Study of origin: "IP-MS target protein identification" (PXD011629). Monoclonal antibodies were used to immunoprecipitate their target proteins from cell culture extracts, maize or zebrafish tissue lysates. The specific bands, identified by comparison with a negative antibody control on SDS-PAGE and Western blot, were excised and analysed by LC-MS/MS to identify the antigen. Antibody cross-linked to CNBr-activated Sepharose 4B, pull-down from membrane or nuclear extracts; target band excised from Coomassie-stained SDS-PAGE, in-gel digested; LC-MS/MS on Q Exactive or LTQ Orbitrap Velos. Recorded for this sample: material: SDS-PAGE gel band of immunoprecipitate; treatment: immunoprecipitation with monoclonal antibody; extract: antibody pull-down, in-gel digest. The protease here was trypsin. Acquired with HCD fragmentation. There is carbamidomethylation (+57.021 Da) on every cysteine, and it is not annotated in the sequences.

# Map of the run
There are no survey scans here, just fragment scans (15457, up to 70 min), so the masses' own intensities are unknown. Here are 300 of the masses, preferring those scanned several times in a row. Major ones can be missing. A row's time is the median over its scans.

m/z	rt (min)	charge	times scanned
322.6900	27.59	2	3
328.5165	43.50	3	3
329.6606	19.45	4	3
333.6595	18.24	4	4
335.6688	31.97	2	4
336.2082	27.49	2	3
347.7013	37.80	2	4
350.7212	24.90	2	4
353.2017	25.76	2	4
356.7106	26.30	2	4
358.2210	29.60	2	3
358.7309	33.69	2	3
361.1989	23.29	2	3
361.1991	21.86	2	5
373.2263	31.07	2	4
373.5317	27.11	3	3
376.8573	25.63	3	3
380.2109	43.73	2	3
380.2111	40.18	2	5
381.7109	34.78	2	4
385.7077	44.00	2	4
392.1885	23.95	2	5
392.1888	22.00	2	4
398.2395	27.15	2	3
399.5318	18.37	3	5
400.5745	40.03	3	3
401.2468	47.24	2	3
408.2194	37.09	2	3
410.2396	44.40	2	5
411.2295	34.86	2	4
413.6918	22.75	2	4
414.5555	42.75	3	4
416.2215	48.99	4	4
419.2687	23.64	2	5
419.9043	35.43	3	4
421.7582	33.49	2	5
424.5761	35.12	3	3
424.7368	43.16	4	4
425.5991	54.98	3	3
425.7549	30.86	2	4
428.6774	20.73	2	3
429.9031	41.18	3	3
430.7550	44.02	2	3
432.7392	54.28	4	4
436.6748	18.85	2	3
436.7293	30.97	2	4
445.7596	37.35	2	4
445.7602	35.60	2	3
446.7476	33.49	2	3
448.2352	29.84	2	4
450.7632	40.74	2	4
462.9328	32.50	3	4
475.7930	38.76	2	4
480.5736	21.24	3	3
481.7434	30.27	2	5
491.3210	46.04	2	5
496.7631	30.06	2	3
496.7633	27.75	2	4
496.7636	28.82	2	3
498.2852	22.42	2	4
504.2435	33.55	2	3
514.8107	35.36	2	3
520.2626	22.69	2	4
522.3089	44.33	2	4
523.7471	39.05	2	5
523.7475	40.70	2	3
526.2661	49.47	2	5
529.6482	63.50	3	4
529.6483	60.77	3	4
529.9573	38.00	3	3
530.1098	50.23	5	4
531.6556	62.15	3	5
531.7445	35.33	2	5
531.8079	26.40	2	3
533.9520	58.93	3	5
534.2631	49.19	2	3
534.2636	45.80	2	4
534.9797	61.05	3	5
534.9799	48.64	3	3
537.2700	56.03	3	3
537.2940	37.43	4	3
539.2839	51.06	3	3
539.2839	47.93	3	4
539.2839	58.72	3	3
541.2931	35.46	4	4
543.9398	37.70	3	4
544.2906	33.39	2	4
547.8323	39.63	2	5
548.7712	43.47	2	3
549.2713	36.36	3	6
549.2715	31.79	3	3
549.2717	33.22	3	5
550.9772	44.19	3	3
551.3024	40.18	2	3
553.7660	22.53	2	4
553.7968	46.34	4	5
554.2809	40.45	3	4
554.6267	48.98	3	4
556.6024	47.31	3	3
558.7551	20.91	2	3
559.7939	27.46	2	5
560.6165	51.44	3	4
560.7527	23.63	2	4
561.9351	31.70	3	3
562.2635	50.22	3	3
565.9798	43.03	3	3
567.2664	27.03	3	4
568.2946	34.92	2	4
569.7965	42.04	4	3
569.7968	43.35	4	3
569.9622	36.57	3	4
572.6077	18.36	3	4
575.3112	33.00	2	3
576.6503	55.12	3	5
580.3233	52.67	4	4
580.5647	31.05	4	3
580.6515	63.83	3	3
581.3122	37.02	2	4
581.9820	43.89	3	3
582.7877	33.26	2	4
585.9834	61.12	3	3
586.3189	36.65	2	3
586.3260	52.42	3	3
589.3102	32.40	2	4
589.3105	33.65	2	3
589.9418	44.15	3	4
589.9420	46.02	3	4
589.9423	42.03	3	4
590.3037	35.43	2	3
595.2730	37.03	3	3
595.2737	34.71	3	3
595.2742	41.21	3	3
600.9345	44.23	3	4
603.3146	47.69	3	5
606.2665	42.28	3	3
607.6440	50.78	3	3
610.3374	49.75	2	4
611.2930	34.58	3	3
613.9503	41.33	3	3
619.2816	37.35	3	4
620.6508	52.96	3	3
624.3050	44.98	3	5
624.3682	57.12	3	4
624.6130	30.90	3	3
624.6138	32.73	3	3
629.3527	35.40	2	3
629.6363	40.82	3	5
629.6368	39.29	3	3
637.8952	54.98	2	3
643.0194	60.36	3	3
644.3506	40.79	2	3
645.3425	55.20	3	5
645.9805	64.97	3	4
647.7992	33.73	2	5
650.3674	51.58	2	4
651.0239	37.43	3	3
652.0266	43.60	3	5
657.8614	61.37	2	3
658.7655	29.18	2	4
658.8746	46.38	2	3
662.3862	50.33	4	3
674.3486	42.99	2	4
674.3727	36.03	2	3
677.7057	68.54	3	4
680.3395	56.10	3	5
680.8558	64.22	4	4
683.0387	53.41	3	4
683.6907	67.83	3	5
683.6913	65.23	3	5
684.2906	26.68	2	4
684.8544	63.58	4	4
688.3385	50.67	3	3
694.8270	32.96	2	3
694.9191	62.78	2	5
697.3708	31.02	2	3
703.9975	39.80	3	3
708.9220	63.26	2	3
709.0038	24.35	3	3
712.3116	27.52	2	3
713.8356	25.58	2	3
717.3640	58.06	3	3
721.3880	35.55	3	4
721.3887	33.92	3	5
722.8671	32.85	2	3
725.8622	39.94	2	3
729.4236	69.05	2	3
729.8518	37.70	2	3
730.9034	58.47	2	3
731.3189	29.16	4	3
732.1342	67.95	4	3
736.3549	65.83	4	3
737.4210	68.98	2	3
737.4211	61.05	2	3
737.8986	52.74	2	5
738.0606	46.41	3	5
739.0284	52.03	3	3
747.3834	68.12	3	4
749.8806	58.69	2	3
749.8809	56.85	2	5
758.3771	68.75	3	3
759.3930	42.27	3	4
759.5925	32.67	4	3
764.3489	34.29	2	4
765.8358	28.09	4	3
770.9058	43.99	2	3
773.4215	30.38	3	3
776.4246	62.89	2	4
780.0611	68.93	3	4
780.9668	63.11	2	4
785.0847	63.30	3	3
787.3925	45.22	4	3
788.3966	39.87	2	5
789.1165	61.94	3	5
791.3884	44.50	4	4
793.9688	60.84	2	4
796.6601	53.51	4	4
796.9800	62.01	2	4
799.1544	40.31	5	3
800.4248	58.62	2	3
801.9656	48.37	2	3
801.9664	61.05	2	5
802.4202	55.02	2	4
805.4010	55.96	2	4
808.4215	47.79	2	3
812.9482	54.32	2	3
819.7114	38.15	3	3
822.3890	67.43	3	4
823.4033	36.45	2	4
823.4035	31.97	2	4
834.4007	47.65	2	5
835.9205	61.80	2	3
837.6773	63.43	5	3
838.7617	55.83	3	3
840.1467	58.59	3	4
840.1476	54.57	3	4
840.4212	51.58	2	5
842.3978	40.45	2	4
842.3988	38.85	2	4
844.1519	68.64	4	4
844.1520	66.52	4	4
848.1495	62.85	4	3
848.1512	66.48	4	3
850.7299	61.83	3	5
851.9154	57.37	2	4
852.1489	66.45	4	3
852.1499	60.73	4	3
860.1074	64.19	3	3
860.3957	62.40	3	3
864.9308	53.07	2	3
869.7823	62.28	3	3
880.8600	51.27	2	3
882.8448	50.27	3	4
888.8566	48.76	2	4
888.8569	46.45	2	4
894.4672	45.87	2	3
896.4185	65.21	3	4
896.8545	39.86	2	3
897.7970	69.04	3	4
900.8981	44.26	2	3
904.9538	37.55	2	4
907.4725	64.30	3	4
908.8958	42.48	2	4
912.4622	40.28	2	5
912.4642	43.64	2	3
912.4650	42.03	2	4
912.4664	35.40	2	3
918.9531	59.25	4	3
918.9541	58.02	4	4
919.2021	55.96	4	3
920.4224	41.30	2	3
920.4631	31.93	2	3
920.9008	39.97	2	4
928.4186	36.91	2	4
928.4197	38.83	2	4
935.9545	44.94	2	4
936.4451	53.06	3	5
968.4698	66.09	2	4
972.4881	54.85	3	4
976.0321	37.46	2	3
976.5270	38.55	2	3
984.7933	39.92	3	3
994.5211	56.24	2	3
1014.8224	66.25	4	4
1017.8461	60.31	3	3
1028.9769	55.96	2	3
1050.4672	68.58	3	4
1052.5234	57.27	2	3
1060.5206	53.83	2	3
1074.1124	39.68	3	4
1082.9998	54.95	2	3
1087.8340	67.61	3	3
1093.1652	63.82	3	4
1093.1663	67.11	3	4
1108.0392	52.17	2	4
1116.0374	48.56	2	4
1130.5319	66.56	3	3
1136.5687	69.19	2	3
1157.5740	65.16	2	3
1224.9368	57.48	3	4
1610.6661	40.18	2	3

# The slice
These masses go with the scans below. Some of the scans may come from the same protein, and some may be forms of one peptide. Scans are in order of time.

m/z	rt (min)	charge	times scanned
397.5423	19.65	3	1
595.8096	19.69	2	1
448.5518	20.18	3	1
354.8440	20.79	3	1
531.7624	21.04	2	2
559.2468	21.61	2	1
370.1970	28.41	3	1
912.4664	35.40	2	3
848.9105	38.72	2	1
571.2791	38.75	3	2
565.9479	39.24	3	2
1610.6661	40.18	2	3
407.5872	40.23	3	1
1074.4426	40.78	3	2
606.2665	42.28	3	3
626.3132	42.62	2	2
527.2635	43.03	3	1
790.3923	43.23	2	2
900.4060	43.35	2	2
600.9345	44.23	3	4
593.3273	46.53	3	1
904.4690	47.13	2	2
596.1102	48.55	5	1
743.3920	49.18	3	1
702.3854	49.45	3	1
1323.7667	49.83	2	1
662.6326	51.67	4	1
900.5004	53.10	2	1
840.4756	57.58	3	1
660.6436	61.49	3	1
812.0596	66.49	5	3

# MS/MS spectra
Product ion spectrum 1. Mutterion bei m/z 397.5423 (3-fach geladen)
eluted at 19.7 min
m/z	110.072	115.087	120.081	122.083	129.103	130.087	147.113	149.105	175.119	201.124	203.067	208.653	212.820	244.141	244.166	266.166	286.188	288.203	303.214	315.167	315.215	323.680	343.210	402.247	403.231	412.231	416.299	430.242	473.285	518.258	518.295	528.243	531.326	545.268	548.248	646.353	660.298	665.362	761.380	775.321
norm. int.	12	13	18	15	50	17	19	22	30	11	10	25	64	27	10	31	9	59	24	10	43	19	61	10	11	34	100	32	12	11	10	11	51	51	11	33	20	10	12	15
ID: RSVSDN[Deamidated]DIRK
Reliability: 99%
Source protein: Transitional endoplasmic reticulum ATPase (VCP, P55072, Homo sapiens)
Peak labels: [(129.103, "y1-H2O"), (130.087, "y1-NH3"), (147.113, "y1"), (203.067, "SD internal"), (208.653, "y3^2"), (244.141, "b2"), (266.166, "y4^2"), (286.188, "y2-NH3"), (303.214, "y2"), (315.167, "y5-NH3^2"), (315.215, "a3"), (323.680, "y5^2"), (343.210, "b3"), (402.247, "a4"), (412.231, "b4-H2O"), (416.299, "y3"), (430.242, "b4"), (528.243, "b5-NH3"), (531.326, "y4"), (545.268, "b5"), (646.353, "y5"), (660.298, "b6"), (761.380, "y6"), (775.321, "b7")]

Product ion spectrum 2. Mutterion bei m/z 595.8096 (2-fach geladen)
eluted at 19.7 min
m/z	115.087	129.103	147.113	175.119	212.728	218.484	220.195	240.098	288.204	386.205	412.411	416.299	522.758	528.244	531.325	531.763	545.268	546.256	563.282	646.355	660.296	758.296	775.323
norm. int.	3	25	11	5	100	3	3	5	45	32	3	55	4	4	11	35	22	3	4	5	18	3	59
The same neutral mass as scan 1, at another charge and at about the same time. Recurring here: scan 1's b5, b6, b7, y1, y3, y4 and y5.
ID: RSVSDN[Deamidated]DIRK
Reliability: 90%
Source protein: Transitional endoplasmic reticulum ATPase (VCP, P55072, Homo sapiens)
Peak labels: [(129.103, "y1-H2O"), (147.113, "y1"), (416.299, "y3"), (522.758, "b9^2"), (528.244, "b5-NH3"), (531.325, "y4"), (545.268, "b5"), (646.355, "y5"), (660.296, "b6"), (758.296, "b7-NH3"), (775.323, "b7")]

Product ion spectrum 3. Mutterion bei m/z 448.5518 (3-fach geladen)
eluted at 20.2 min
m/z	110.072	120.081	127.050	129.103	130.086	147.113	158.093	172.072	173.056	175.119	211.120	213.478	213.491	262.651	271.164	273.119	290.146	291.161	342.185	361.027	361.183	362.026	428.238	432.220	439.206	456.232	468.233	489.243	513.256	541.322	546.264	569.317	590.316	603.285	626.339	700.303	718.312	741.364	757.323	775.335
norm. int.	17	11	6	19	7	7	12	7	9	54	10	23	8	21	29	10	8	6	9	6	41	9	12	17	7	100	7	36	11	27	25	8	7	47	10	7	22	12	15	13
ID: ARGGNIGDGGGAADR
Reliability: 99%
Source protein: Transitional endoplasmic reticulum ATPase (VCP, P55072, Homo sapiens)
Peak labels: [(158.093, "y1-NH3"), (172.072, "GN internal"), (173.056, "GD internal"), (175.119, "y1"), (211.120, "b2-NH3"), (273.119, "y2-NH3"), (290.146, "y2"), (342.185, "b4"), (361.183, "y3"), (428.238, "a5"), (432.220, "y4"), (439.206, "b5-NH3"), (456.232, "b5"), (489.243, "y5"), (541.322, "a6"), (546.264, "y6"), (569.317, "b6"), (603.285, "y7"), (626.339, "b7"), (700.303, "y8-H2O"), (718.312, "y8"), (741.364, "b8"), (757.323, "y9-H2O"), (775.335, "y9")]

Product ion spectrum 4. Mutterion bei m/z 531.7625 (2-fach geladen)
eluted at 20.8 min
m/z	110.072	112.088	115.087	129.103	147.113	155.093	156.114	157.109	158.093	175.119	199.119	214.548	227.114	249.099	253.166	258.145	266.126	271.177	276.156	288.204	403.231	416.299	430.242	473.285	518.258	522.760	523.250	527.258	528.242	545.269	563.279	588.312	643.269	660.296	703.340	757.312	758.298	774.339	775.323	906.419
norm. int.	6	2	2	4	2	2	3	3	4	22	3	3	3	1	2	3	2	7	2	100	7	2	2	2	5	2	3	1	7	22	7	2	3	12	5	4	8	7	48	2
Against scan 2, the neutral mass is about 128.09 Da lighter. The peaks in common include scan 2's b5, b6 and b7. Moved by the same mass: that scan's y3 to 288.204 (y2 here), y4 to 403.231 (y3 here), y5 to 518.258 (y4 here).
ID: RSVSDN[Deamidated]DIR
Reliability: 99%
Source protein: Transitional endoplasmic reticulum ATPase (VCP, P55072, Homo sapiens)
Peak labels: [(112.088, "Imm-R-NH3"), (157.109, "y1-H2O"), (158.093, "y1-NH3"), (175.119, "y1"), (227.114, "b2-NH3"), (271.177, "y2-NH3"), (288.204, "y2"), (403.231, "y3"), (430.242, "b4"), (518.258, "y4"), (522.760, "precursor-H2O^2"), (523.250, "precursor-NH3^2"), (527.258, "b5-H2O"), (528.242, "b5-NH3"), (545.269, "b5"), (643.269, "b6-NH3"), (660.296, "b6"), (757.312, "b7-H2O"), (758.298, "b7-NH3"), (775.323, "b7"), (906.419, "y8")]

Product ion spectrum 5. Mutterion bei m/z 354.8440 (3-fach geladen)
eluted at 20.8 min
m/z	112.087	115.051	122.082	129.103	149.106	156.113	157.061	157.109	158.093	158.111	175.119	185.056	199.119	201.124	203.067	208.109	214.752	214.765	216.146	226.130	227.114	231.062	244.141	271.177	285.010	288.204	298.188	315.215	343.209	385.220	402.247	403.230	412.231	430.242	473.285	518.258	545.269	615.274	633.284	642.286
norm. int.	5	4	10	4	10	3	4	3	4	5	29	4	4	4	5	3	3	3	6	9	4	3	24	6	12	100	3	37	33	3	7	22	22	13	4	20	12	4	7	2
Same neutral mass as scan 4, at another charge and at about the same time. Recurring here: scan 4's b4, b5, y1, y2, y3 and y4.
ID: RSVSDN[Deamidated]DIR
Reliability: 99%
Source protein: Transitional endoplasmic reticulum ATPase (VCP, P55072, Homo sapiens)
Peak labels: [(112.087, "Imm-R-NH3"), (157.109, "y1-H2O"), (158.093, "y1-NH3"), (175.119, "y1"), (185.056, "SD-H2O internal"), (203.067, "SD internal"), (216.146, "a2"), (226.130, "b2-H2O"), (227.114, "b2-NH3"), (231.062, "DN[Deamidated] internal"), (244.141, "b2"), (271.177, "y2-NH3"), (288.204, "y2"), (315.215, "a3"), (343.209, "b3"), (385.220, "y3-H2O"), (402.247, "a4"), (403.230, "y3"), (412.231, "b4-H2O"), (430.242, "b4"), (518.258, "y4"), (545.269, "b5"), (615.274, "y5-H2O"), (633.284, "y5"), (642.286, "b6-H2O")]

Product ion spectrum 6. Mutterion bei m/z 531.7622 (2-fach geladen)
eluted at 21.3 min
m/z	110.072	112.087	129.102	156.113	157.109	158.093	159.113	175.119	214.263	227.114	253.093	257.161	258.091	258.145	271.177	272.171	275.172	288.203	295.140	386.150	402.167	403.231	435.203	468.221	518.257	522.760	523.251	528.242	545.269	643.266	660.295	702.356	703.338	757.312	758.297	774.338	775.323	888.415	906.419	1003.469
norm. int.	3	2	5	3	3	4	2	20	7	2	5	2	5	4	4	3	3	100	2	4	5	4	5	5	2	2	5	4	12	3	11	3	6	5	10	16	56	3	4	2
Same neutral mass as scan 5, at another charge. Shared peaks include scan 5's b5, y1, y2, y3 and y4.
ID: RSVSDN[Deamidated]DIR
Reliability: 99%
Source protein: Transitional endoplasmic reticulum ATPase (VCP, P55072, Homo sapiens)
Peak labels: [(112.087, "Imm-R-NH3"), (157.109, "y1-H2O"), (158.093, "y1-NH3"), (175.119, "y1"), (227.114, "b2-NH3"), (271.177, "y2-NH3"), (288.203, "y2"), (403.231, "y3"), (518.257, "y4"), (522.760, "precursor-H2O^2"), (523.251, "precursor-NH3^2"), (528.242, "b5-NH3"), (545.269, "b5"), (643.266, "b6-NH3"), (660.295, "b6"), (757.312, "b7-H2O"), (758.297, "b7-NH3"), (775.323, "b7"), (888.415, "b8"), (906.419, "y8")]

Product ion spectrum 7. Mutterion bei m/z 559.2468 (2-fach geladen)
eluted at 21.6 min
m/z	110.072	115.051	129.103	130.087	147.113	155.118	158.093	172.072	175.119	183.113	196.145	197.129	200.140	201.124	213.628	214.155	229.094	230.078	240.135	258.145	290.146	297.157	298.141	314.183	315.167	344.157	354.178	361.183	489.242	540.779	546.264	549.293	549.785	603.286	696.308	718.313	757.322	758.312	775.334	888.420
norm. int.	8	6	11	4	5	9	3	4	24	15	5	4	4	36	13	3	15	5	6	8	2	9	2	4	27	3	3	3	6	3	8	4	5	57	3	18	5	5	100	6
Against scan 3, the neutral mass is about 226.15 Da lighter. Recurring here: scan 3's y1, y2, y3, y5, y6, y7, y8 and y9. Shifted by that mass: that scan's b5 to 230.078 (b3 here).
ID: GGN[Deamidated]IGDGGGAADR
Reliability: 95%
Source protein: Transitional endoplasmic reticulum ATPase (VCP, P55072, Homo sapiens)
Peak labels: [(115.051, "b2"), (158.093, "y1-NH3"), (172.072, "GGG internal"), (175.119, "y1"), (230.078, "b3"), (290.146, "y2"), (344.157, "y3-NH3"), (361.183, "y3"), (489.242, "y5"), (546.264, "y6"), (603.286, "y7"), (718.313, "y8"), (758.312, "y9-NH3"), (775.334, "y9"), (888.420, "y10")]

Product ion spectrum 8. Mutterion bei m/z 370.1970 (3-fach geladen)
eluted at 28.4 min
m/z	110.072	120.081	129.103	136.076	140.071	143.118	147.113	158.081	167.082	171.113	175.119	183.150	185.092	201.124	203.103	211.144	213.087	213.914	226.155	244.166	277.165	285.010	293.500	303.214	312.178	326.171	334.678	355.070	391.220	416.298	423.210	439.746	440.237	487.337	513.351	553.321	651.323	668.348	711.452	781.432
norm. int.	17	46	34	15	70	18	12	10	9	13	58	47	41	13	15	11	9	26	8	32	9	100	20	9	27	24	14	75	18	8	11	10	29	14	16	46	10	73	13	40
ID: ETPLDLQHR
Reliability: 99%
Source protein: Chitobiosyldiphosphodolichol beta-mannosyltransferase (ALG1, Q9BT22, Homo sapiens)
Peak labels: [(110.072, "Imm-H"), (175.119, "y1"), (203.103, "a2"), (213.087, "b2-H2O"), (277.165, "y4^2"), (293.500, "y7^3"), (312.178, "y2"), (326.171, "PLD internal"), (334.678, "y5^2"), (391.220, "y6^2"), (423.210, "y3-NH3"), (439.746, "y7^2"), (440.237, "y3"), (553.321, "y4"), (668.348, "y5"), (781.432, "y6")]

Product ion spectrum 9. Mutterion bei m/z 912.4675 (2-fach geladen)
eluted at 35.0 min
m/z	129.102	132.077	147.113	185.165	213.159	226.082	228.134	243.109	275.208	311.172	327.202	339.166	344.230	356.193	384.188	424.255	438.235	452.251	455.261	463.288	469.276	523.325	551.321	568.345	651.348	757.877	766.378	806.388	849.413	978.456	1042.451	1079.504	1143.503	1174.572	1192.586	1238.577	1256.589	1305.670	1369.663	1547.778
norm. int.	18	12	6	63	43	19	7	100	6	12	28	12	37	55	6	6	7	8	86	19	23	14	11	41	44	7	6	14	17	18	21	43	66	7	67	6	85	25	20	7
ID: VINQILTEM[Oxidation]DGMSTKK
Reliability: 99%
Source protein: Transitional endoplasmic reticulum ATPase (VCP, P55072, Homo sapiens)
Peak labels: [(129.102, "y1-H2O"), (147.113, "y1"), (185.165, "a2"), (213.159, "b2"), (228.134, "IN internal"), (243.109, "NQ internal"), (275.208, "y2"), (327.202, "b3"), (356.193, "INQ internal"), (438.235, "b4-NH3"), (455.261, "b4"), (463.288, "y4"), (469.276, "INQI internal"), (551.321, "b5-NH3"), (568.345, "b5"), (651.348, "y6"), (766.378, "y7"), (806.388, "y14^2"), (849.413, "y8-CH4SO"), (978.456, "y9-CH4SO"), (1042.451, "y9"), (1079.504, "y10-CH4SO"), (1143.503, "y10"), (1192.586, "y11-CH4SO"), (1238.577, "y11-H2O"), (1256.589, "y11"), (1305.670, "y12-CH4SO"), (1369.663, "y12"), (1547.778, "y14-CH4SO")]

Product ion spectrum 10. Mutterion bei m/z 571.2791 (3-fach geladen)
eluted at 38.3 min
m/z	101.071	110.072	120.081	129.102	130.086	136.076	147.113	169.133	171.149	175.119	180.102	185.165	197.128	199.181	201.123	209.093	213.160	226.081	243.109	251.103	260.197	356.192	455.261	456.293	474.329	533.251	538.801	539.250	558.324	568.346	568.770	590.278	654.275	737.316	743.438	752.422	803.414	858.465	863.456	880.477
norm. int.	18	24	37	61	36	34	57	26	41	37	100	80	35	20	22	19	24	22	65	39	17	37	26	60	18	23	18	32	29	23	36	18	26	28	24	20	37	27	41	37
Against scan 9, the neutral mass is about 112.10 Da lighter. Recurring here: that scan's b2, b4, b5 and y1. Moved by the same mass: scan 9's y6 to 539.250 (y5 here), y7 to 654.275 (y6 here).
ID: VINQILTEM[Oxidation]DGM[Oxidation]STK
Reliability: 90%
Source protein: Transitional endoplasmic reticulum ATPase (VCP, P55072, Homo sapiens)
Peak labels: [(101.071, "Imm-Q"), (129.102, "y1-H2O"), (130.086, "y1-NH3"), (147.113, "y1"), (185.165, "a2"), (213.160, "b2"), (356.192, "INQ internal"), (455.261, "b4"), (539.250, "y5"), (568.346, "b5"), (590.278, "y6-CH4SO"), (654.275, "y6"), (737.316, "y7-CH4SO")]

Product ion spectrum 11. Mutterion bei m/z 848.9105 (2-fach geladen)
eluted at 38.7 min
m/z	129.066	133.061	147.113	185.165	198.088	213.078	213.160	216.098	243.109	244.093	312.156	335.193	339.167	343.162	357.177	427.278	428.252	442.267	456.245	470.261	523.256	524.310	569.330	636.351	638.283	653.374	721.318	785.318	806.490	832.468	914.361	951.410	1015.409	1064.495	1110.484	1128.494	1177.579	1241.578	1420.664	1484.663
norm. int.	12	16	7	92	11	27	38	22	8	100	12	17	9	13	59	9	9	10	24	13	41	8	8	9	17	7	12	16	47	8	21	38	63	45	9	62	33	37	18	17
ID: VIN[Deamidated]QILTEM[Oxidation]DGMSTK
Reliability: 90%
Also possible: VINQ[Deamidated]ILTEM[Oxidation]DGMSTK (confidence 5%)
Positional isomers that this scan does not fully resolve.
Source protein: Transitional endoplasmic reticulum ATPase (VCP, P55072, Homo sapiens)
Peak labels for the first candidate: [(147.113, "y1"), (185.165, "a2"), (213.160, "b2"), (216.098, "N[Deamidated]Q-CO internal"), (244.093, "N[Deamidated]Q internal"), (335.193, "y3"), (357.177, "IN[Deamidated]Q internal"), (428.252, "a4"), (456.245, "b4"), (470.261, "IN[Deamidated]QI internal"), (523.256, "y5"), (569.330, "b5"), (638.283, "y6"), (721.318, "y7-CH4SO"), (785.318, "y7"), (914.361, "y8"), (951.410, "y9-CH4SO"), (1015.409, "y9"), (1064.495, "y10-CH4SO"), (1110.484, "y10-H2O"), (1128.494, "y10"), (1177.579, "y11-CH4SO"), (1241.578, "y11"), (1420.664, "y13-CH4SO"), (1484.663, "y13")]

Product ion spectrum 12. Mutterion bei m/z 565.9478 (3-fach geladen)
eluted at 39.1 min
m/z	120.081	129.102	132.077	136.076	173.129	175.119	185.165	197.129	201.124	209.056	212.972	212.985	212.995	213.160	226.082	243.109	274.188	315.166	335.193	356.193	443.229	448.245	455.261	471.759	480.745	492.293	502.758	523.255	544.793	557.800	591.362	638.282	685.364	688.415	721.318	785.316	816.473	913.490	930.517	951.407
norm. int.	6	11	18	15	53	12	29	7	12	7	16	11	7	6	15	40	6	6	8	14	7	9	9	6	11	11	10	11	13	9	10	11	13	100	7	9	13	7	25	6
Relative to scan 10, the neutral mass is about 15.99 Da lighter. Recurring here: scan 10's b2 and b4. Moved by the same mass: scan 10's y5 to 523.255, y6 to 638.282.
ID: VINQILTEM[Oxidation]DGMSTK
Reliability: 90%
Source protein: Transitional endoplasmic reticulum ATPase (VCP, P55072, Homo sapiens)
Peak labels: [(129.102, "y1-H2O"), (185.165, "a2"), (213.160, "b2"), (335.193, "y3"), (455.261, "b4"), (523.255, "y5"), (638.282, "y6"), (721.318, "y7-CH4SO"), (785.316, "y7"), (951.407, "y9-CH4SO")]

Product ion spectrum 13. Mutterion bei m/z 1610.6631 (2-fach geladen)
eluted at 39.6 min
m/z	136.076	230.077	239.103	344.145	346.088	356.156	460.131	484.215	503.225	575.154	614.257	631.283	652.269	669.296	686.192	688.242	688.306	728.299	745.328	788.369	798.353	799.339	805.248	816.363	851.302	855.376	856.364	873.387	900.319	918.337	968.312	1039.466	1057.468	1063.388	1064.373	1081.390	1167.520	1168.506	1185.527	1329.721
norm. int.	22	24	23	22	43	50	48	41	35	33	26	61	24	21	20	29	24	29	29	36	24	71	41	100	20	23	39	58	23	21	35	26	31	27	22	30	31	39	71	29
ID: FPSGNQGGAGPSQGSGGGTGGSVYTEDNDDDLYG
Reliability: 90%
Source protein: Transitional endoplasmic reticulum ATPase (VCP, P55072, Homo sapiens)
Peak labels: [(136.076, "Imm-Y"), (230.077, "DN internal"), (239.103, "y2"), (344.145, "DDL internal"), (346.088, "DDD internal"), (356.156, "PSGN internal"), (460.131, "DNDD internal"), (484.215, "PSGNQ internal"), (503.225, "b5"), (614.257, "b6-NH3"), (631.283, "b6"), (688.306, "b7"), (728.299, "b8-NH3"), (745.328, "b8"), (788.369, "a9"), (798.353, "b9-H2O"), (799.339, "b9-NH3"), (816.363, "b9"), (855.376, "b10-H2O"), (856.364, "b10-NH3"), (873.387, "b10"), (1039.466, "b12-H2O"), (1057.468, "b12"), (1167.520, "b13-H2O"), (1168.506, "b13-NH3"), (1185.527, "b13")]

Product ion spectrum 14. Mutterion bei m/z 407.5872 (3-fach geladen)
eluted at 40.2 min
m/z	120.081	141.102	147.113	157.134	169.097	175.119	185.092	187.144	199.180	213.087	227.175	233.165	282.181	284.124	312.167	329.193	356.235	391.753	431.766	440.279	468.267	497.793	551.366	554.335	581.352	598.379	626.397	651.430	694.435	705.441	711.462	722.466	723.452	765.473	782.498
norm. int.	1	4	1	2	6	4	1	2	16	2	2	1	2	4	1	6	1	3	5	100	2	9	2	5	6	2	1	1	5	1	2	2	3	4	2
ID: IIDPAILRPGR
Reliability: 70%
Also possible: IIDPALLRPGR (confidence 10%); ILDPALLRPGR (confidence 10%)
Mass alone cannot separate the I and L versions.
Source protein: Transitional endoplasmic reticulum ATPase (VCP, P55072, Homo sapiens) (or a close relative)
Peak labels for the first candidate: [(141.102, "PA-CO internal"), (169.097, "PA internal"), (175.119, "y1"), (185.092, "DP-CO internal"), (199.180, "a2"), (213.087, "DP internal"), (227.175, "b2"), (282.181, "PAI internal"), (284.124, "DPA internal"), (312.167, "y3-NH3"), (329.193, "y3"), (356.235, "y6^2"), (391.753, "y7^2"), (431.766, "y8-NH3^2"), (440.279, "y8^2"), (468.267, "y4-NH3"), (497.793, "y9^2"), (551.366, "PAILR internal"), (554.335, "y10^2"), (581.352, "y5-NH3"), (598.379, "y5"), (694.435, "y6-NH3"), (711.462, "y6"), (765.473, "y7-NH3"), (782.498, "y7")]

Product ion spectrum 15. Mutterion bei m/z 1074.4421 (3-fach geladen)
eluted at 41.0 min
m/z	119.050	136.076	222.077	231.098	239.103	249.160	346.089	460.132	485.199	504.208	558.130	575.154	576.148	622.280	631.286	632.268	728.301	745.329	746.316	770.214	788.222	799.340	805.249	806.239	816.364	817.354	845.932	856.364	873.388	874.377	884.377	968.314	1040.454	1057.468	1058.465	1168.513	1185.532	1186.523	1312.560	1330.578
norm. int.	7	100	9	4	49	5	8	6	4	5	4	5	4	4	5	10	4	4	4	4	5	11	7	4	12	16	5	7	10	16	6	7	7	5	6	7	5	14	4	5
Relative to scan 13, this peptide measures about 0.99 Da heavier. The peaks in common include scan 13's y2. Shifted by that mass: scan 13's b5 to 504.208, b6 to 632.268, b8 to 746.316, b9 to 817.354, b10 to 874.377.
ID: FPSGN[Deamidated]QGGAGPSQGSGGGTGGSVYTEDNDDDLYG
Reliability: 85%
Source protein: Transitional endoplasmic reticulum ATPase (VCP, P55072, Homo sapiens)
Peak labels: [(136.076, "Imm-Y"), (231.098, "TE internal"), (239.103, "y2"), (346.089, "DDD internal"), (460.132, "DNDD internal"), (504.208, "b5"), (632.268, "b6"), (728.301, "b8-H2O"), (746.316, "b8"), (799.340, "b9-H2O"), (817.354, "b9"), (856.364, "b10-H2O"), (874.377, "b10"), (1040.454, "b12-H2O"), (1058.465, "b12"), (1168.513, "b13-H2O"), (1186.523, "b13"), (1312.560, "b15-H2O"), (1330.578, "b15")]

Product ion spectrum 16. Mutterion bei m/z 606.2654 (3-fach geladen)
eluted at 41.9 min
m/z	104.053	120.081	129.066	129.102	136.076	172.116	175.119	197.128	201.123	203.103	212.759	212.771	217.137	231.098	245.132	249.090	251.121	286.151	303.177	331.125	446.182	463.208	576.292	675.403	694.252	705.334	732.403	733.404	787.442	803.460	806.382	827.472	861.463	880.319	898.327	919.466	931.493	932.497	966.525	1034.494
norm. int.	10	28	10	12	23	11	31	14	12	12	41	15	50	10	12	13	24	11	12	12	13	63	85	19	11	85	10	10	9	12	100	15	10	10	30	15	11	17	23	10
ID: M[Oxidation]TN[Deamidated]GFSGADLTEICQR
Reliability: 90%
Source protein: Transitional endoplasmic reticulum ATPase (VCP, P55072, Homo sapiens)
Peak labels: [(104.053, "Imm-M"), (120.081, "Imm-F"), (129.066, "GA internal"), (175.119, "y1"), (203.103, "TE-CO internal"), (231.098, "TE internal"), (249.090, "b2"), (286.151, "y2-NH3"), (303.177, "y2"), (331.125, "SGAD internal"), (446.182, "y3-NH3"), (463.208, "y3"), (576.292, "y4"), (694.252, "b7-H2O"), (705.334, "y5"), (806.382, "y6"), (880.319, "b9-H2O"), (898.327, "b9"), (919.466, "y7"), (1034.494, "y8")]

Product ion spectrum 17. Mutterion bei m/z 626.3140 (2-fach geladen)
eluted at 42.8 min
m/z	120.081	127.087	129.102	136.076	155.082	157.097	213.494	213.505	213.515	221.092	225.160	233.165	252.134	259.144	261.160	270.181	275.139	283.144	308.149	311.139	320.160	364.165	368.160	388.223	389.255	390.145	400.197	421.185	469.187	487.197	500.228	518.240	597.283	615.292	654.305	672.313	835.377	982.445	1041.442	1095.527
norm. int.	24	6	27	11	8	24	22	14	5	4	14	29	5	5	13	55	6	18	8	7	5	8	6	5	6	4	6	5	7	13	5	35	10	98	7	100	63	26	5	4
ID: GVLFYGPPGCGK
Reliability: 99%
Source protein: Transitional endoplasmic reticulum ATPase (VCP, P55072, Homo sapiens)
Peak labels: [(120.081, "Imm-F"), (127.087, "GP-CO internal"), (129.102, "a2"), (136.076, "Imm-Y"), (155.082, "GP internal"), (157.097, "b2"), (221.092, "YG internal"), (233.165, "LF-CO internal"), (252.134, "GPP internal"), (261.160, "LF internal"), (270.181, "b3"), (283.144, "FY-CO internal"), (308.149, "y6^2"), (311.139, "FY internal"), (364.165, "y3"), (368.160, "FYG internal"), (421.185, "y4"), (469.187, "PPGCG internal"), (518.240, "y5"), (615.292, "y6"), (672.313, "y7"), (835.377, "y8"), (982.445, "y9"), (1095.527, "y10")]

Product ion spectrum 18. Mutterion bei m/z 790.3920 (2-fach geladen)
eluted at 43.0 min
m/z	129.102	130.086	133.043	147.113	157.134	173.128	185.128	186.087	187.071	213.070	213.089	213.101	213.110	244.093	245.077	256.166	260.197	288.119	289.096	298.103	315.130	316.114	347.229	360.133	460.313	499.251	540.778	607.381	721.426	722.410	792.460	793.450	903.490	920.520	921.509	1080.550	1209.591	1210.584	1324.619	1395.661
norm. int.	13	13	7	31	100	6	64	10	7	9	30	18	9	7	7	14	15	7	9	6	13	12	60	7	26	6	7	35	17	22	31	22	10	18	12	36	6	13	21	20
ID: AIAN[Deamidated]ECQANFISIK
Reliability: 98%
Source protein: Transitional endoplasmic reticulum ATPase (VCP, P55072, Homo sapiens)
Peak labels: [(129.102, "y1-H2O"), (130.086, "y1-NH3"), (133.043, "Imm-C(cam)"), (147.113, "y1"), (157.134, "a2"), (185.128, "b2"), (186.087, "AN internal"), (187.071, "AN[Deamidated] internal"), (245.077, "N[Deamidated]E internal"), (256.166, "b3"), (260.197, "y2"), (289.096, "CQ internal"), (298.103, "AN[Deamidated]E-H2O internal"), (316.114, "AN[Deamidated]E internal"), (347.229, "y3"), (360.133, "CQA internal"), (460.313, "y4"), (540.778, "y9^2"), (607.381, "y5"), (721.426, "y6"), (792.460, "y7"), (903.490, "y8-NH3"), (920.520, "y8"), (1080.550, "y9"), (1209.591, "y10"), (1324.619, "y11"), (1395.661, "y12")]

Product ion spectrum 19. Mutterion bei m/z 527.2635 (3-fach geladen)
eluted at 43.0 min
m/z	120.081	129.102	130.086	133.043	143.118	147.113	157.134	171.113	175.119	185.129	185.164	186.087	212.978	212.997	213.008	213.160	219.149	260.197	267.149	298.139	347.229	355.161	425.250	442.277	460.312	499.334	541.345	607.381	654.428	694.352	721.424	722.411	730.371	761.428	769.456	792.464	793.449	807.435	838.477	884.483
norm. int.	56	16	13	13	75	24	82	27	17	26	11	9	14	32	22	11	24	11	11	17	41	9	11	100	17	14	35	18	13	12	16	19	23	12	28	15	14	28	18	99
The same neutral mass as scan 18, in a different charge state and at about the same time. Recurring here: scan 18's b2, y1, y2, y3, y4, y5, y6 and y7.
ID: AIAN[Deamidated]ECQANFISIK
Reliability: 60%
Also possible: AIANECQAN[Deamidated]FISIK (confidence 30%); AIANECQ[Deamidated]ANFISIK (confidence 10%)
Positional isomers that this scan does not fully resolve.
Source protein: Transitional endoplasmic reticulum ATPase (VCP, P55072, Homo sapiens)
Peak labels for the first candidate: [(120.081, "Imm-F"), (129.102, "y1-H2O"), (130.086, "y1-NH3"), (133.043, "Imm-C(cam)"), (147.113, "y1"), (157.134, "a2"), (185.129, "b2"), (260.197, "y2"), (347.229, "y3"), (460.312, "y4"), (607.381, "y5"), (721.424, "y6"), (792.464, "y7")]

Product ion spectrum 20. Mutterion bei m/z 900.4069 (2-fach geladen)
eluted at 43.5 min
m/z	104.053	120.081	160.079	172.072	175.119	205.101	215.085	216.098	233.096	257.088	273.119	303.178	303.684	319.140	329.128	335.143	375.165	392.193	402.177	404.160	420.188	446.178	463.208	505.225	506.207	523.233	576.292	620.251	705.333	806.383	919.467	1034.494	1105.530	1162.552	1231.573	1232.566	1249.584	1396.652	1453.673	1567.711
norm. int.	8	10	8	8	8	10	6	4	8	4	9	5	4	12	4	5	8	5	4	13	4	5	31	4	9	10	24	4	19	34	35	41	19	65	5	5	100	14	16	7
Compared with scan 16, this peptide measures about 16.98 Da lighter. The peaks in common include that scan's y1, y2, y3, y4, y5, y6, y7 and y8.
ID: MTNGFSGADLTEICQR
Reliability: 99%
Source protein: Transitional endoplasmic reticulum ATPase (VCP, P55072, Homo sapiens)
Peak labels: [(104.053, "Imm-M"), (120.081, "Imm-F"), (172.072, "NG internal"), (175.119, "y1"), (205.101, "a2"), (215.085, "b2-H2O"), (216.098, "TN internal"), (233.096, "b2"), (273.119, "TNG internal"), (303.178, "y2"), (319.140, "a3"), (329.128, "b3-H2O"), (402.177, "ICQ internal"), (404.160, "b4"), (420.188, "TNGF internal"), (446.178, "y3-NH3"), (463.208, "y3"), (576.292, "y4"), (620.251, "b6-H2O"), (705.333, "y5"), (806.383, "y6"), (919.467, "y7"), (1034.494, "y8"), (1105.530, "y9"), (1162.552, "y10"), (1231.573, "y11-H2O"), (1232.566, "y11-NH3"), (1249.584, "y11"), (1396.652, "y12"), (1453.673, "y13"), (1567.711, "y14")]

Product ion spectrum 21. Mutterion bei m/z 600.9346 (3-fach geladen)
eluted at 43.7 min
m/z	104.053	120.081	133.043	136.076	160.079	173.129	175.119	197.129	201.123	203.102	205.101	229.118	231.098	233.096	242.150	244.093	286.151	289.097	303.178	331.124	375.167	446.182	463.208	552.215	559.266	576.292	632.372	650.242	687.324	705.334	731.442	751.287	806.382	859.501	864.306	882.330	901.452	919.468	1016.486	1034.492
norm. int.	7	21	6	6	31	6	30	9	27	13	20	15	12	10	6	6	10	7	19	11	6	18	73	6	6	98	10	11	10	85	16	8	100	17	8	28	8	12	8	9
Relative to scan 20, this peptide measures about 0.98 Da heavier. The peaks in common include that scan's y1, y2, y3, y4, y5, y6, y7 and y8.
ID: MTN[Deamidated]GFSGADLTEICQR
Reliability: 95%
Source protein: Transitional endoplasmic reticulum ATPase (VCP, P55072, Homo sapiens)
Peak labels: [(104.053, "Imm-M"), (120.081, "Imm-F"), (133.043, "Imm-C(cam)"), (175.119, "y1"), (201.123, "DL-CO internal"), (203.102, "TE-CO internal"), (205.101, "a2"), (229.118, "DL internal"), (231.098, "TE internal"), (233.096, "b2"), (244.093, "GAD internal"), (286.151, "y2-NH3"), (289.097, "CQ internal"), (303.178, "y2"), (331.124, "SGAD internal"), (446.182, "y3-NH3"), (463.208, "y3"), (552.215, "b5"), (559.266, "y4-NH3"), (576.292, "y4"), (687.324, "y5-H2O"), (705.334, "y5"), (806.382, "y6"), (882.330, "b9"), (901.452, "y7-H2O"), (919.468, "y7"), (1016.486, "y8-H2O"), (1034.492, "y8")]

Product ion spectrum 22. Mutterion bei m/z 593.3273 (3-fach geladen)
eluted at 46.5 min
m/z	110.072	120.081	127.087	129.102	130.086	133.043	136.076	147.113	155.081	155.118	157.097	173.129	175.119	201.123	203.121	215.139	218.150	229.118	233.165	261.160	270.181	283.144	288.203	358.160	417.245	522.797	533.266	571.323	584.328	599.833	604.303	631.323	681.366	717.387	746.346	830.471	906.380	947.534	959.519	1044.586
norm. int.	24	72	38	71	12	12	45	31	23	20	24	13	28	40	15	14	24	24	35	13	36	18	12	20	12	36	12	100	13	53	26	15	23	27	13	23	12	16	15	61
Compared with scan 17, the neutral mass is about 526.35 Da heavier. The peaks in common include that scan's b2 and b3. Moved by the same mass, divided by the ion's charge: that scan's y4 to 947.534 (y9 here), y5 to 1044.586 (y10 here), y6^2 to 571.323 (y11^2 here).
ID: GVLFYGPPGCGKTLLAK
Reliability: 99%
Source protein: Transitional endoplasmic reticulum ATPase (VCP, P55072, Homo sapiens)
Peak labels: [(120.081, "Imm-F"), (127.087, "GP-CO internal"), (129.102, "a2"), (130.086, "y1-NH3"), (133.043, "Imm-C(cam)"), (136.076, "Imm-Y"), (147.113, "y1"), (155.081, "GP internal"), (157.097, "b2"), (201.123, "y2-NH3"), (215.139, "TL internal"), (218.150, "y2"), (233.165, "LF-CO internal"), (261.160, "LF internal"), (270.181, "b3"), (417.245, "b4"), (522.797, "y10^2"), (571.323, "y11^2"), (599.833, "y12^2"), (681.366, "y13^2"), (947.534, "y9"), (1044.586, "y10")]

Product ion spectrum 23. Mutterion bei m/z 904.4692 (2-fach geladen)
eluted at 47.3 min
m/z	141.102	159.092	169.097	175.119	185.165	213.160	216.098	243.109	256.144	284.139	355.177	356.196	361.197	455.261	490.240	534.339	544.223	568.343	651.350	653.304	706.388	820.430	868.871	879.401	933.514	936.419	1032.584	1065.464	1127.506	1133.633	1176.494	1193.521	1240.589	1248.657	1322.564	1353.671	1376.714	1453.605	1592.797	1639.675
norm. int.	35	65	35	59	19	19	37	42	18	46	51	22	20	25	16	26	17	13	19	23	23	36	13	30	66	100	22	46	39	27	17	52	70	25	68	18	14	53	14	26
Relative to scan 9, the neutral mass is about 16.00 Da lighter. Recurring here: scan 9's b2, b4, b5 and y6. Shifted by that mass: scan 9's y10 to 1127.506, y11 to 1240.589, y12 to 1353.671.
ID: VINQILTEMDGMSTKK
Reliability: 90%
Source protein: Transitional endoplasmic reticulum ATPase (VCP, P55072, Homo sapiens)
Peak labels: [(185.165, "a2"), (213.160, "b2"), (455.261, "b4"), (568.343, "b5"), (651.350, "y6"), (879.401, "y8-H2O"), (1127.506, "y10"), (1240.589, "y11"), (1353.671, "y12")]

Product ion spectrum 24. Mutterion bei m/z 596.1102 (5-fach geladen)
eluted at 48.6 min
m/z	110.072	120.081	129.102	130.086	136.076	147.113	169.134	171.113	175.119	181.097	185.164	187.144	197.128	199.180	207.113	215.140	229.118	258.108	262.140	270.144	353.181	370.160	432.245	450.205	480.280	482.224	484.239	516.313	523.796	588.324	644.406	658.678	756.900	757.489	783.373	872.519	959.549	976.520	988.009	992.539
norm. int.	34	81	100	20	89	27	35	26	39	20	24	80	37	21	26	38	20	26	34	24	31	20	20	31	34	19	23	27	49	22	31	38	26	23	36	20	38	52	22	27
ID: ELQELVQYPVEHPDKFLKFGM[Oxidation]TPSK
Reliability: 60%
Source protein: Transitional endoplasmic reticulum ATPase (VCP, P55072, Homo sapiens), if the peptide is right
Peak labels: [(110.072, "Imm-H"), (120.081, "Imm-F"), (129.102, "y1-H2O"), (130.086, "y1-NH3"), (136.076, "Imm-Y"), (147.113, "y1"), (215.140, "a2"), (353.181, "b3-H2O"), (432.245, "y4"), (482.224, "b4-H2O"), (658.678, "y17^3"), (783.373, "y7")]

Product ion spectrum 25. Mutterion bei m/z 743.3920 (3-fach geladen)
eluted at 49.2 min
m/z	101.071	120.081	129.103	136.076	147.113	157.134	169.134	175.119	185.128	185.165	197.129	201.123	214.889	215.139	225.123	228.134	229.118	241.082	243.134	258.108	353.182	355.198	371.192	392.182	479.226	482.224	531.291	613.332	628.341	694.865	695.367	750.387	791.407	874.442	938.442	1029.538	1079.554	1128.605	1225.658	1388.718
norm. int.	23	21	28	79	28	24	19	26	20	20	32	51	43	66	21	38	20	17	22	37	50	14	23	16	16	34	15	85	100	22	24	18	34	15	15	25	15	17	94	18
ID: ELQELVQYPVEH[Oxidation]PDKFLK
Reliability: 20%
Also possible: ELQELVQYPVEHP[Oxidation]DKFLK (confidence 15%)
Positional isomers that this scan does not fully resolve.
Source protein: Transitional endoplasmic reticulum ATPase (VCP, P55072, Homo sapiens), if the peptide is right
Peak labels for the first candidate: [(101.071, "Imm-Q"), (120.081, "Imm-F"), (129.103, "y1-H2O"), (136.076, "Imm-Y"), (147.113, "y1"), (169.134, "PV-CO internal"), (197.129, "PV internal"), (201.123, "VE-CO internal"), (215.139, "a2"), (225.123, "b2-H2O"), (228.134, "VQ internal"), (229.118, "VE internal"), (243.134, "b2"), (258.108, "QE internal"), (353.182, "b3-H2O"), (371.192, "b3"), (479.226, "PVEH[Oxidation] internal"), (482.224, "b4-H2O"), (613.332, "y10^2"), (694.865, "y11^2"), (695.367, "b6-NH3"), (750.387, "y12-NH3^2"), (1029.538, "y8"), (1128.605, "y9"), (1225.658, "y10"), (1388.718, "y11")]

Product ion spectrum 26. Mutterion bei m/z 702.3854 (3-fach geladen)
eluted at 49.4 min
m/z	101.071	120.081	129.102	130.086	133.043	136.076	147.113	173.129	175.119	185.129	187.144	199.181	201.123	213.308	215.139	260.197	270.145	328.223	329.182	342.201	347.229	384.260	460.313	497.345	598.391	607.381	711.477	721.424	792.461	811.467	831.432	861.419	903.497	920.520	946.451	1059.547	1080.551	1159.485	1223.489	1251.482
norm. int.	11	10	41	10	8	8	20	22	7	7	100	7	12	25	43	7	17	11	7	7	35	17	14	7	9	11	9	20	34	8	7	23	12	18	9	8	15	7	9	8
Relative to scan 18, this peptide measures about 525.36 Da heavier. The peaks in common include scan 18's y2, y3, y4, y5, y6, y7, y8 and y9.
ID: TLLAKAIANECQANFISIK
Reliability: 99%
Source protein: Transitional endoplasmic reticulum ATPase (VCP, P55072, Homo sapiens)
Peak labels: [(101.071, "Imm-Q"), (120.081, "Imm-F"), (129.102, "y1-H2O"), (130.086, "y1-NH3"), (133.043, "Imm-C(cam)"), (147.113, "y1"), (173.129, "IS-CO internal"), (185.129, "LA internal"), (187.144, "a2"), (201.123, "IS internal"), (215.139, "b2"), (260.197, "y2"), (328.223, "b3"), (347.229, "y3"), (384.260, "LAKA internal"), (460.313, "y4"), (598.391, "b6"), (607.381, "y5"), (711.477, "b7"), (721.424, "y6"), (792.461, "y7"), (903.497, "y8-NH3"), (920.520, "y8"), (1080.551, "y9")]

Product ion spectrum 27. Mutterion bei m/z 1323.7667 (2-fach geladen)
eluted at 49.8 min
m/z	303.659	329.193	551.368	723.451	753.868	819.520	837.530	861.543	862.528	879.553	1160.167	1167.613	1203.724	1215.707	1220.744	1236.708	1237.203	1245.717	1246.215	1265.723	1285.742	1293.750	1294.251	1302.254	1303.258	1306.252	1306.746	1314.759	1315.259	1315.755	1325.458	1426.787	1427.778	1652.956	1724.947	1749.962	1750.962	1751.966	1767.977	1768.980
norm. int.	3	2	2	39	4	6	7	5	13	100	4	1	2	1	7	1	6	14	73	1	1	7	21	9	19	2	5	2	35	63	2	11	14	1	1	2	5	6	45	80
ID: KNVFIIGATNRPDIIDPAILRPGR
Reliability: 60%
Source protein: Transitional endoplasmic reticulum ATPase (VCP, P55072, Homo sapiens), if the peptide is right
Peak labels: [(329.193, "y3"), (551.368, "PAILR internal"), (862.528, "y8-NH3"), (879.553, "y8"), (1203.724, "y11-NH3"), (1220.744, "y11"), (1236.708, "b23^2"), (1293.750, "b12-H2O"), (1314.759, "precursor-H2O^2"), (1315.259, "precursor-NH3^2"), (1315.755, "precursor-NH3^2 13C"), (1426.787, "b13"), (1427.778, "b13 13C"), (1652.956, "b15"), (1749.962, "b16-H2O"), (1750.962, "b16-NH3"), (1751.966, "b16-NH3 13C"), (1767.977, "b16"), (1768.980, "b16 13C")]

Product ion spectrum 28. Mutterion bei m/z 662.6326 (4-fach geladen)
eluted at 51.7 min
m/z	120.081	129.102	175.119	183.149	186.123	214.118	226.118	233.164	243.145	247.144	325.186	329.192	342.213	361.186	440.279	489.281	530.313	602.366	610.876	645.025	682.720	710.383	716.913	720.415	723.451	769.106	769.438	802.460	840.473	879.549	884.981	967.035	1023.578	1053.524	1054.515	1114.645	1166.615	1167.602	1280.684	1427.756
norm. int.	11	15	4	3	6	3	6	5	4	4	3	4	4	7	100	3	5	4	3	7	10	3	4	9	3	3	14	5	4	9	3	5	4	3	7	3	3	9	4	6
ID: KNVFIIGATN[Deamidated]RPDIIDPAILRPGR
Reliability: 90%
Source protein: Transitional endoplasmic reticulum ATPase (VCP, P55072, Homo sapiens)
Peak labels: [(120.081, "Imm-F"), (175.119, "y1"), (186.123, "NV-CO internal"), (214.118, "NV internal"), (226.118, "b2-NH3"), (243.145, "b2"), (247.144, "VF internal"), (325.186, "b3-NH3"), (329.192, "y3"), (342.213, "b3"), (361.186, "NVF internal"), (440.279, "y8^2"), (489.281, "b4"), (530.313, "y14^3"), (602.366, "b5"), (610.876, "y11^2"), (645.025, "y18^3"), (682.720, "y19^3"), (716.913, "y13^2"), (720.415, "y20^3"), (769.438, "y21^3"), (802.460, "y22^3"), (840.473, "y23^3"), (879.549, "y8"), (884.981, "b16^2"), (967.035, "y18^2"), (1023.578, "y19^2"), (1427.756, "b13")]

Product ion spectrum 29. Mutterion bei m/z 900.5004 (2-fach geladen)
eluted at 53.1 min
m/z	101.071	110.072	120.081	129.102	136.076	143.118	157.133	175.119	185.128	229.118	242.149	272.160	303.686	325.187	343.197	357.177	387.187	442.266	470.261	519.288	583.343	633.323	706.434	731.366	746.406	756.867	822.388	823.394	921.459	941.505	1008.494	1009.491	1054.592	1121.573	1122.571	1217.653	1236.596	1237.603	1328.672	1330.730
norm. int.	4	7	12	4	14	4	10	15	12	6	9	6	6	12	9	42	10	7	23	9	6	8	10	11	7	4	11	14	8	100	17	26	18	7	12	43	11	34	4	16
ID: LDQLIYIPLPDEKSR
Reliability: 99%
Source protein: Transitional endoplasmic reticulum ATPase (VCP, P55072, Homo sapiens)
Peak labels: [(101.071, "Imm-Q"), (136.076, "Imm-Y"), (175.119, "y1"), (229.118, "b2"), (242.149, "QL internal"), (357.177, "b3"), (442.266, "a4"), (470.261, "b4"), (519.288, "y4"), (583.343, "b5"), (731.366, "y6"), (746.406, "b6"), (941.505, "y8"), (1054.592, "y9"), (1217.653, "y10"), (1330.730, "y11")]

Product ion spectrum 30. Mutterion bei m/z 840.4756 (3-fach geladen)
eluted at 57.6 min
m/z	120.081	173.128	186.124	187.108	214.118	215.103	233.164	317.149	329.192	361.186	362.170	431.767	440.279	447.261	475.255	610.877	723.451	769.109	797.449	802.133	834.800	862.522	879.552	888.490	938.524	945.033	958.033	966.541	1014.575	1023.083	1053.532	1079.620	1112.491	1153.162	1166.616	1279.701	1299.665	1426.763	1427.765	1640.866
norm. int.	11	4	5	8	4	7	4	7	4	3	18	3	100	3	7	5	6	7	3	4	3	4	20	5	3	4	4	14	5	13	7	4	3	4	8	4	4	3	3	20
Relative to scan 28, this peptide measures about 128.10 Da lighter. The peaks in common include scan 28's y3, y8, y8^2 and y11^2. Moved by the same mass: scan 28's b13 to 1299.665 (b12 here).
ID: N[Deamidated]VFIIGATNRPDIIDPAILRPGR
Reliability: 90%
Source protein: Transitional endoplasmic reticulum ATPase (VCP, P55072, Homo sapiens)
Peak labels: [(120.081, "Imm-F"), (187.108, "a2"), (215.103, "b2"), (329.192, "y3"), (362.170, "b3"), (431.767, "y8-NH3^2"), (440.279, "y8^2"), (447.261, "a4"), (475.255, "b4"), (610.877, "y11^2"), (769.109, "y21^3"), (802.133, "y22^3"), (834.800, "precursor-NH3^3"), (862.522, "y8-NH3"), (879.552, "y8"), (958.033, "y18-NH3^2"), (966.541, "y18^2"), (1014.575, "y19-NH3^2"), (1023.083, "y19^2"), (1079.620, "y20^2"), (1153.162, "y21^2"), (1299.665, "b12"), (1640.866, "b15")]

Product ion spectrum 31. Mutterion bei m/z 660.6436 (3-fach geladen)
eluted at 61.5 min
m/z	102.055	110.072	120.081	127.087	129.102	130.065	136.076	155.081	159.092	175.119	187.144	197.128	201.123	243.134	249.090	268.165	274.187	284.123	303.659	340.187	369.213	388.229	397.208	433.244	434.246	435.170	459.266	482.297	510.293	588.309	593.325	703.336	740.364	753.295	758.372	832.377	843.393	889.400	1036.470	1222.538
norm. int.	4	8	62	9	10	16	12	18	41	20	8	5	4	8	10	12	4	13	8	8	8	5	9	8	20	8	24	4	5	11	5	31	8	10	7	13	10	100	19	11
ID: GPELLTM[Oxidation]WFGES[Formyl]EANVR
Reliability: 90%
Source protein: Transitional endoplasmic reticulum ATPase (VCP, P55072, Homo sapiens)
Peak labels: [(102.055, "Imm-E"), (120.081, "Imm-F"), (127.087, "a2"), (155.081, "b2"), (159.092, "Imm-W"), (175.119, "y1"), (243.134, "EL internal"), (249.090, "TM[Oxidation] internal"), (274.187, "y2"), (284.123, "b3"), (340.187, "PEL internal"), (369.213, "a4"), (388.229, "y3"), (397.208, "b4"), (435.170, "TM[Oxidation]W internal"), (459.266, "y4"), (482.297, "a5"), (510.293, "b5"), (588.309, "y5"), (593.325, "b6-H2O"), (703.336, "y6"), (740.364, "b7-H2O"), (758.372, "b7"), (832.377, "y7"), (889.400, "y8"), (1036.470, "y9"), (1222.538, "y10")]

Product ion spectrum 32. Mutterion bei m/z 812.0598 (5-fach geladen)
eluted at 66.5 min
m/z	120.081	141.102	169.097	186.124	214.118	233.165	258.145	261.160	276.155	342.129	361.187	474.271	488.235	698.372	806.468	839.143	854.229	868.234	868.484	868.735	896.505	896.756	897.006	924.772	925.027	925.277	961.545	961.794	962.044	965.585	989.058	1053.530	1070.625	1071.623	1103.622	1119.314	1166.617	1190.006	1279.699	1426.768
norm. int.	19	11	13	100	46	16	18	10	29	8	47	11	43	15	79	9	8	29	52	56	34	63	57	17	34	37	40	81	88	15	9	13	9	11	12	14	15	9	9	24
ID: NVFIIGATNRPDIIDPAILRPGRLDQLIYIPLPDEK
Reliability: 60%
Source protein: Transitional endoplasmic reticulum ATPase (VCP, P55072, Homo sapiens), if the peptide is right
Peak labels: [(120.081, "Imm-F"), (186.124, "a2"), (214.118, "b2"), (258.145, "y2-H2O"), (276.155, "y2"), (342.129, "PDE internal"), (361.187, "b3"), (474.271, "b4"), (488.235, "y4"), (698.372, "y6"), (806.468, "y21^3")]

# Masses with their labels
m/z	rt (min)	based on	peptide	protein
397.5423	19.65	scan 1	RSVSDN[Deamidated]DIRK	VCP
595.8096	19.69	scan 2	RSVSDN[Deamidated]DIRK	VCP
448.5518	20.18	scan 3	ARGGNIGDGGGAADR	VCP
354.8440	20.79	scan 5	RSVSDN[Deamidated]DIR	VCP
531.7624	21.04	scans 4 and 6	RSVSDN[Deamidated]DIR	VCP
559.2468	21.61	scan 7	GGN[Deamidated]IGDGGGAADR	VCP
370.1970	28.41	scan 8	ETPLDLQHR	ALG1
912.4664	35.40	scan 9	VINQILTEM[Oxidation]DGMSTKK	VCP
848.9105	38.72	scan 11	VIN[Deamidated]QILTEM[Oxidation]DGMSTK (site uncertain)	VCP
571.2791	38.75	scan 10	VINQILTEM[Oxidation]DGM[Oxidation]STK	VCP
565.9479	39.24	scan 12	VINQILTEM[Oxidation]DGMSTK	VCP
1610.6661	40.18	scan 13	FPSGNQGGAGPSQGSGGGTGGSVYTEDNDDDLYG	VCP
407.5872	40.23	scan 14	IIDPAILRPGR (I or L uncertain)	VCP (or a close relative)
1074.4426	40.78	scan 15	FPSGN[Deamidated]QGGAGPSQGSGGGTGGSVYTEDNDDDLYG	VCP
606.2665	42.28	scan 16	M[Oxidation]TN[Deamidated]GFSGADLTEICQR	VCP
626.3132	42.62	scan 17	GVLFYGPPGCGK	VCP
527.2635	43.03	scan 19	AIAN[Deamidated]ECQANFISIK (site uncertain)	VCP
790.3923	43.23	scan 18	AIAN[Deamidated]ECQANFISIK	VCP
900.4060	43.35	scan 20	MTNGFSGADLTEICQR	VCP
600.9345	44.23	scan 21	MTN[Deamidated]GFSGADLTEICQR	VCP
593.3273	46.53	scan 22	GVLFYGPPGCGKTLLAK	VCP
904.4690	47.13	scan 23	VINQILTEMDGMSTKK	VCP
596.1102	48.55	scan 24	ELQELVQYPVEHPDKFLKFGM[Oxidation]TPSK (uncertain)	VCP, if the peptide is right
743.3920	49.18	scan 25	ELQELVQYPVEH[Oxidation]PDKFLK (only a guess)	VCP, if the peptide is right
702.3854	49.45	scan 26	TLLAKAIANECQANFISIK	VCP
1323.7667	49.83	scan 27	KNVFIIGATNRPDIIDPAILRPGR (uncertain)	VCP, if the peptide is right
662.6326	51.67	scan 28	KNVFIIGATN[Deamidated]RPDIIDPAILRPGR	VCP
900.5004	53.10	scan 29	LDQLIYIPLPDEKSR	VCP
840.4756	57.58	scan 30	N[Deamidated]VFIIGATNRPDIIDPAILRPGR	VCP
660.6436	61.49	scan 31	GPELLTM[Oxidation]WFGES[Formyl]EANVR	VCP
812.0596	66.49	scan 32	NVFIIGATNRPDIIDPAILRPGRLDQLIYIPLPDEK (uncertain)	VCP, if the peptide is right

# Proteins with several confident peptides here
- Scans 1, 2, 3, 4, 5, 6, 7, 9, 10, 11, 12, 13, 14, 15, 16, 17, 18, 19, 20, 21, 22, 23, 26, 28, 29, 30 and 31: 17 peptides of Transitional endoplasmic reticulum ATPase (VCP, P55072, Homo sapiens). These scans cover residues 513-560, 585-653, 678-693, 745-754 and 773-806 of its 806 residues. 1 of the peptides could also come from a close relative. Scans 24, 25, 27 and 32 may belong here too.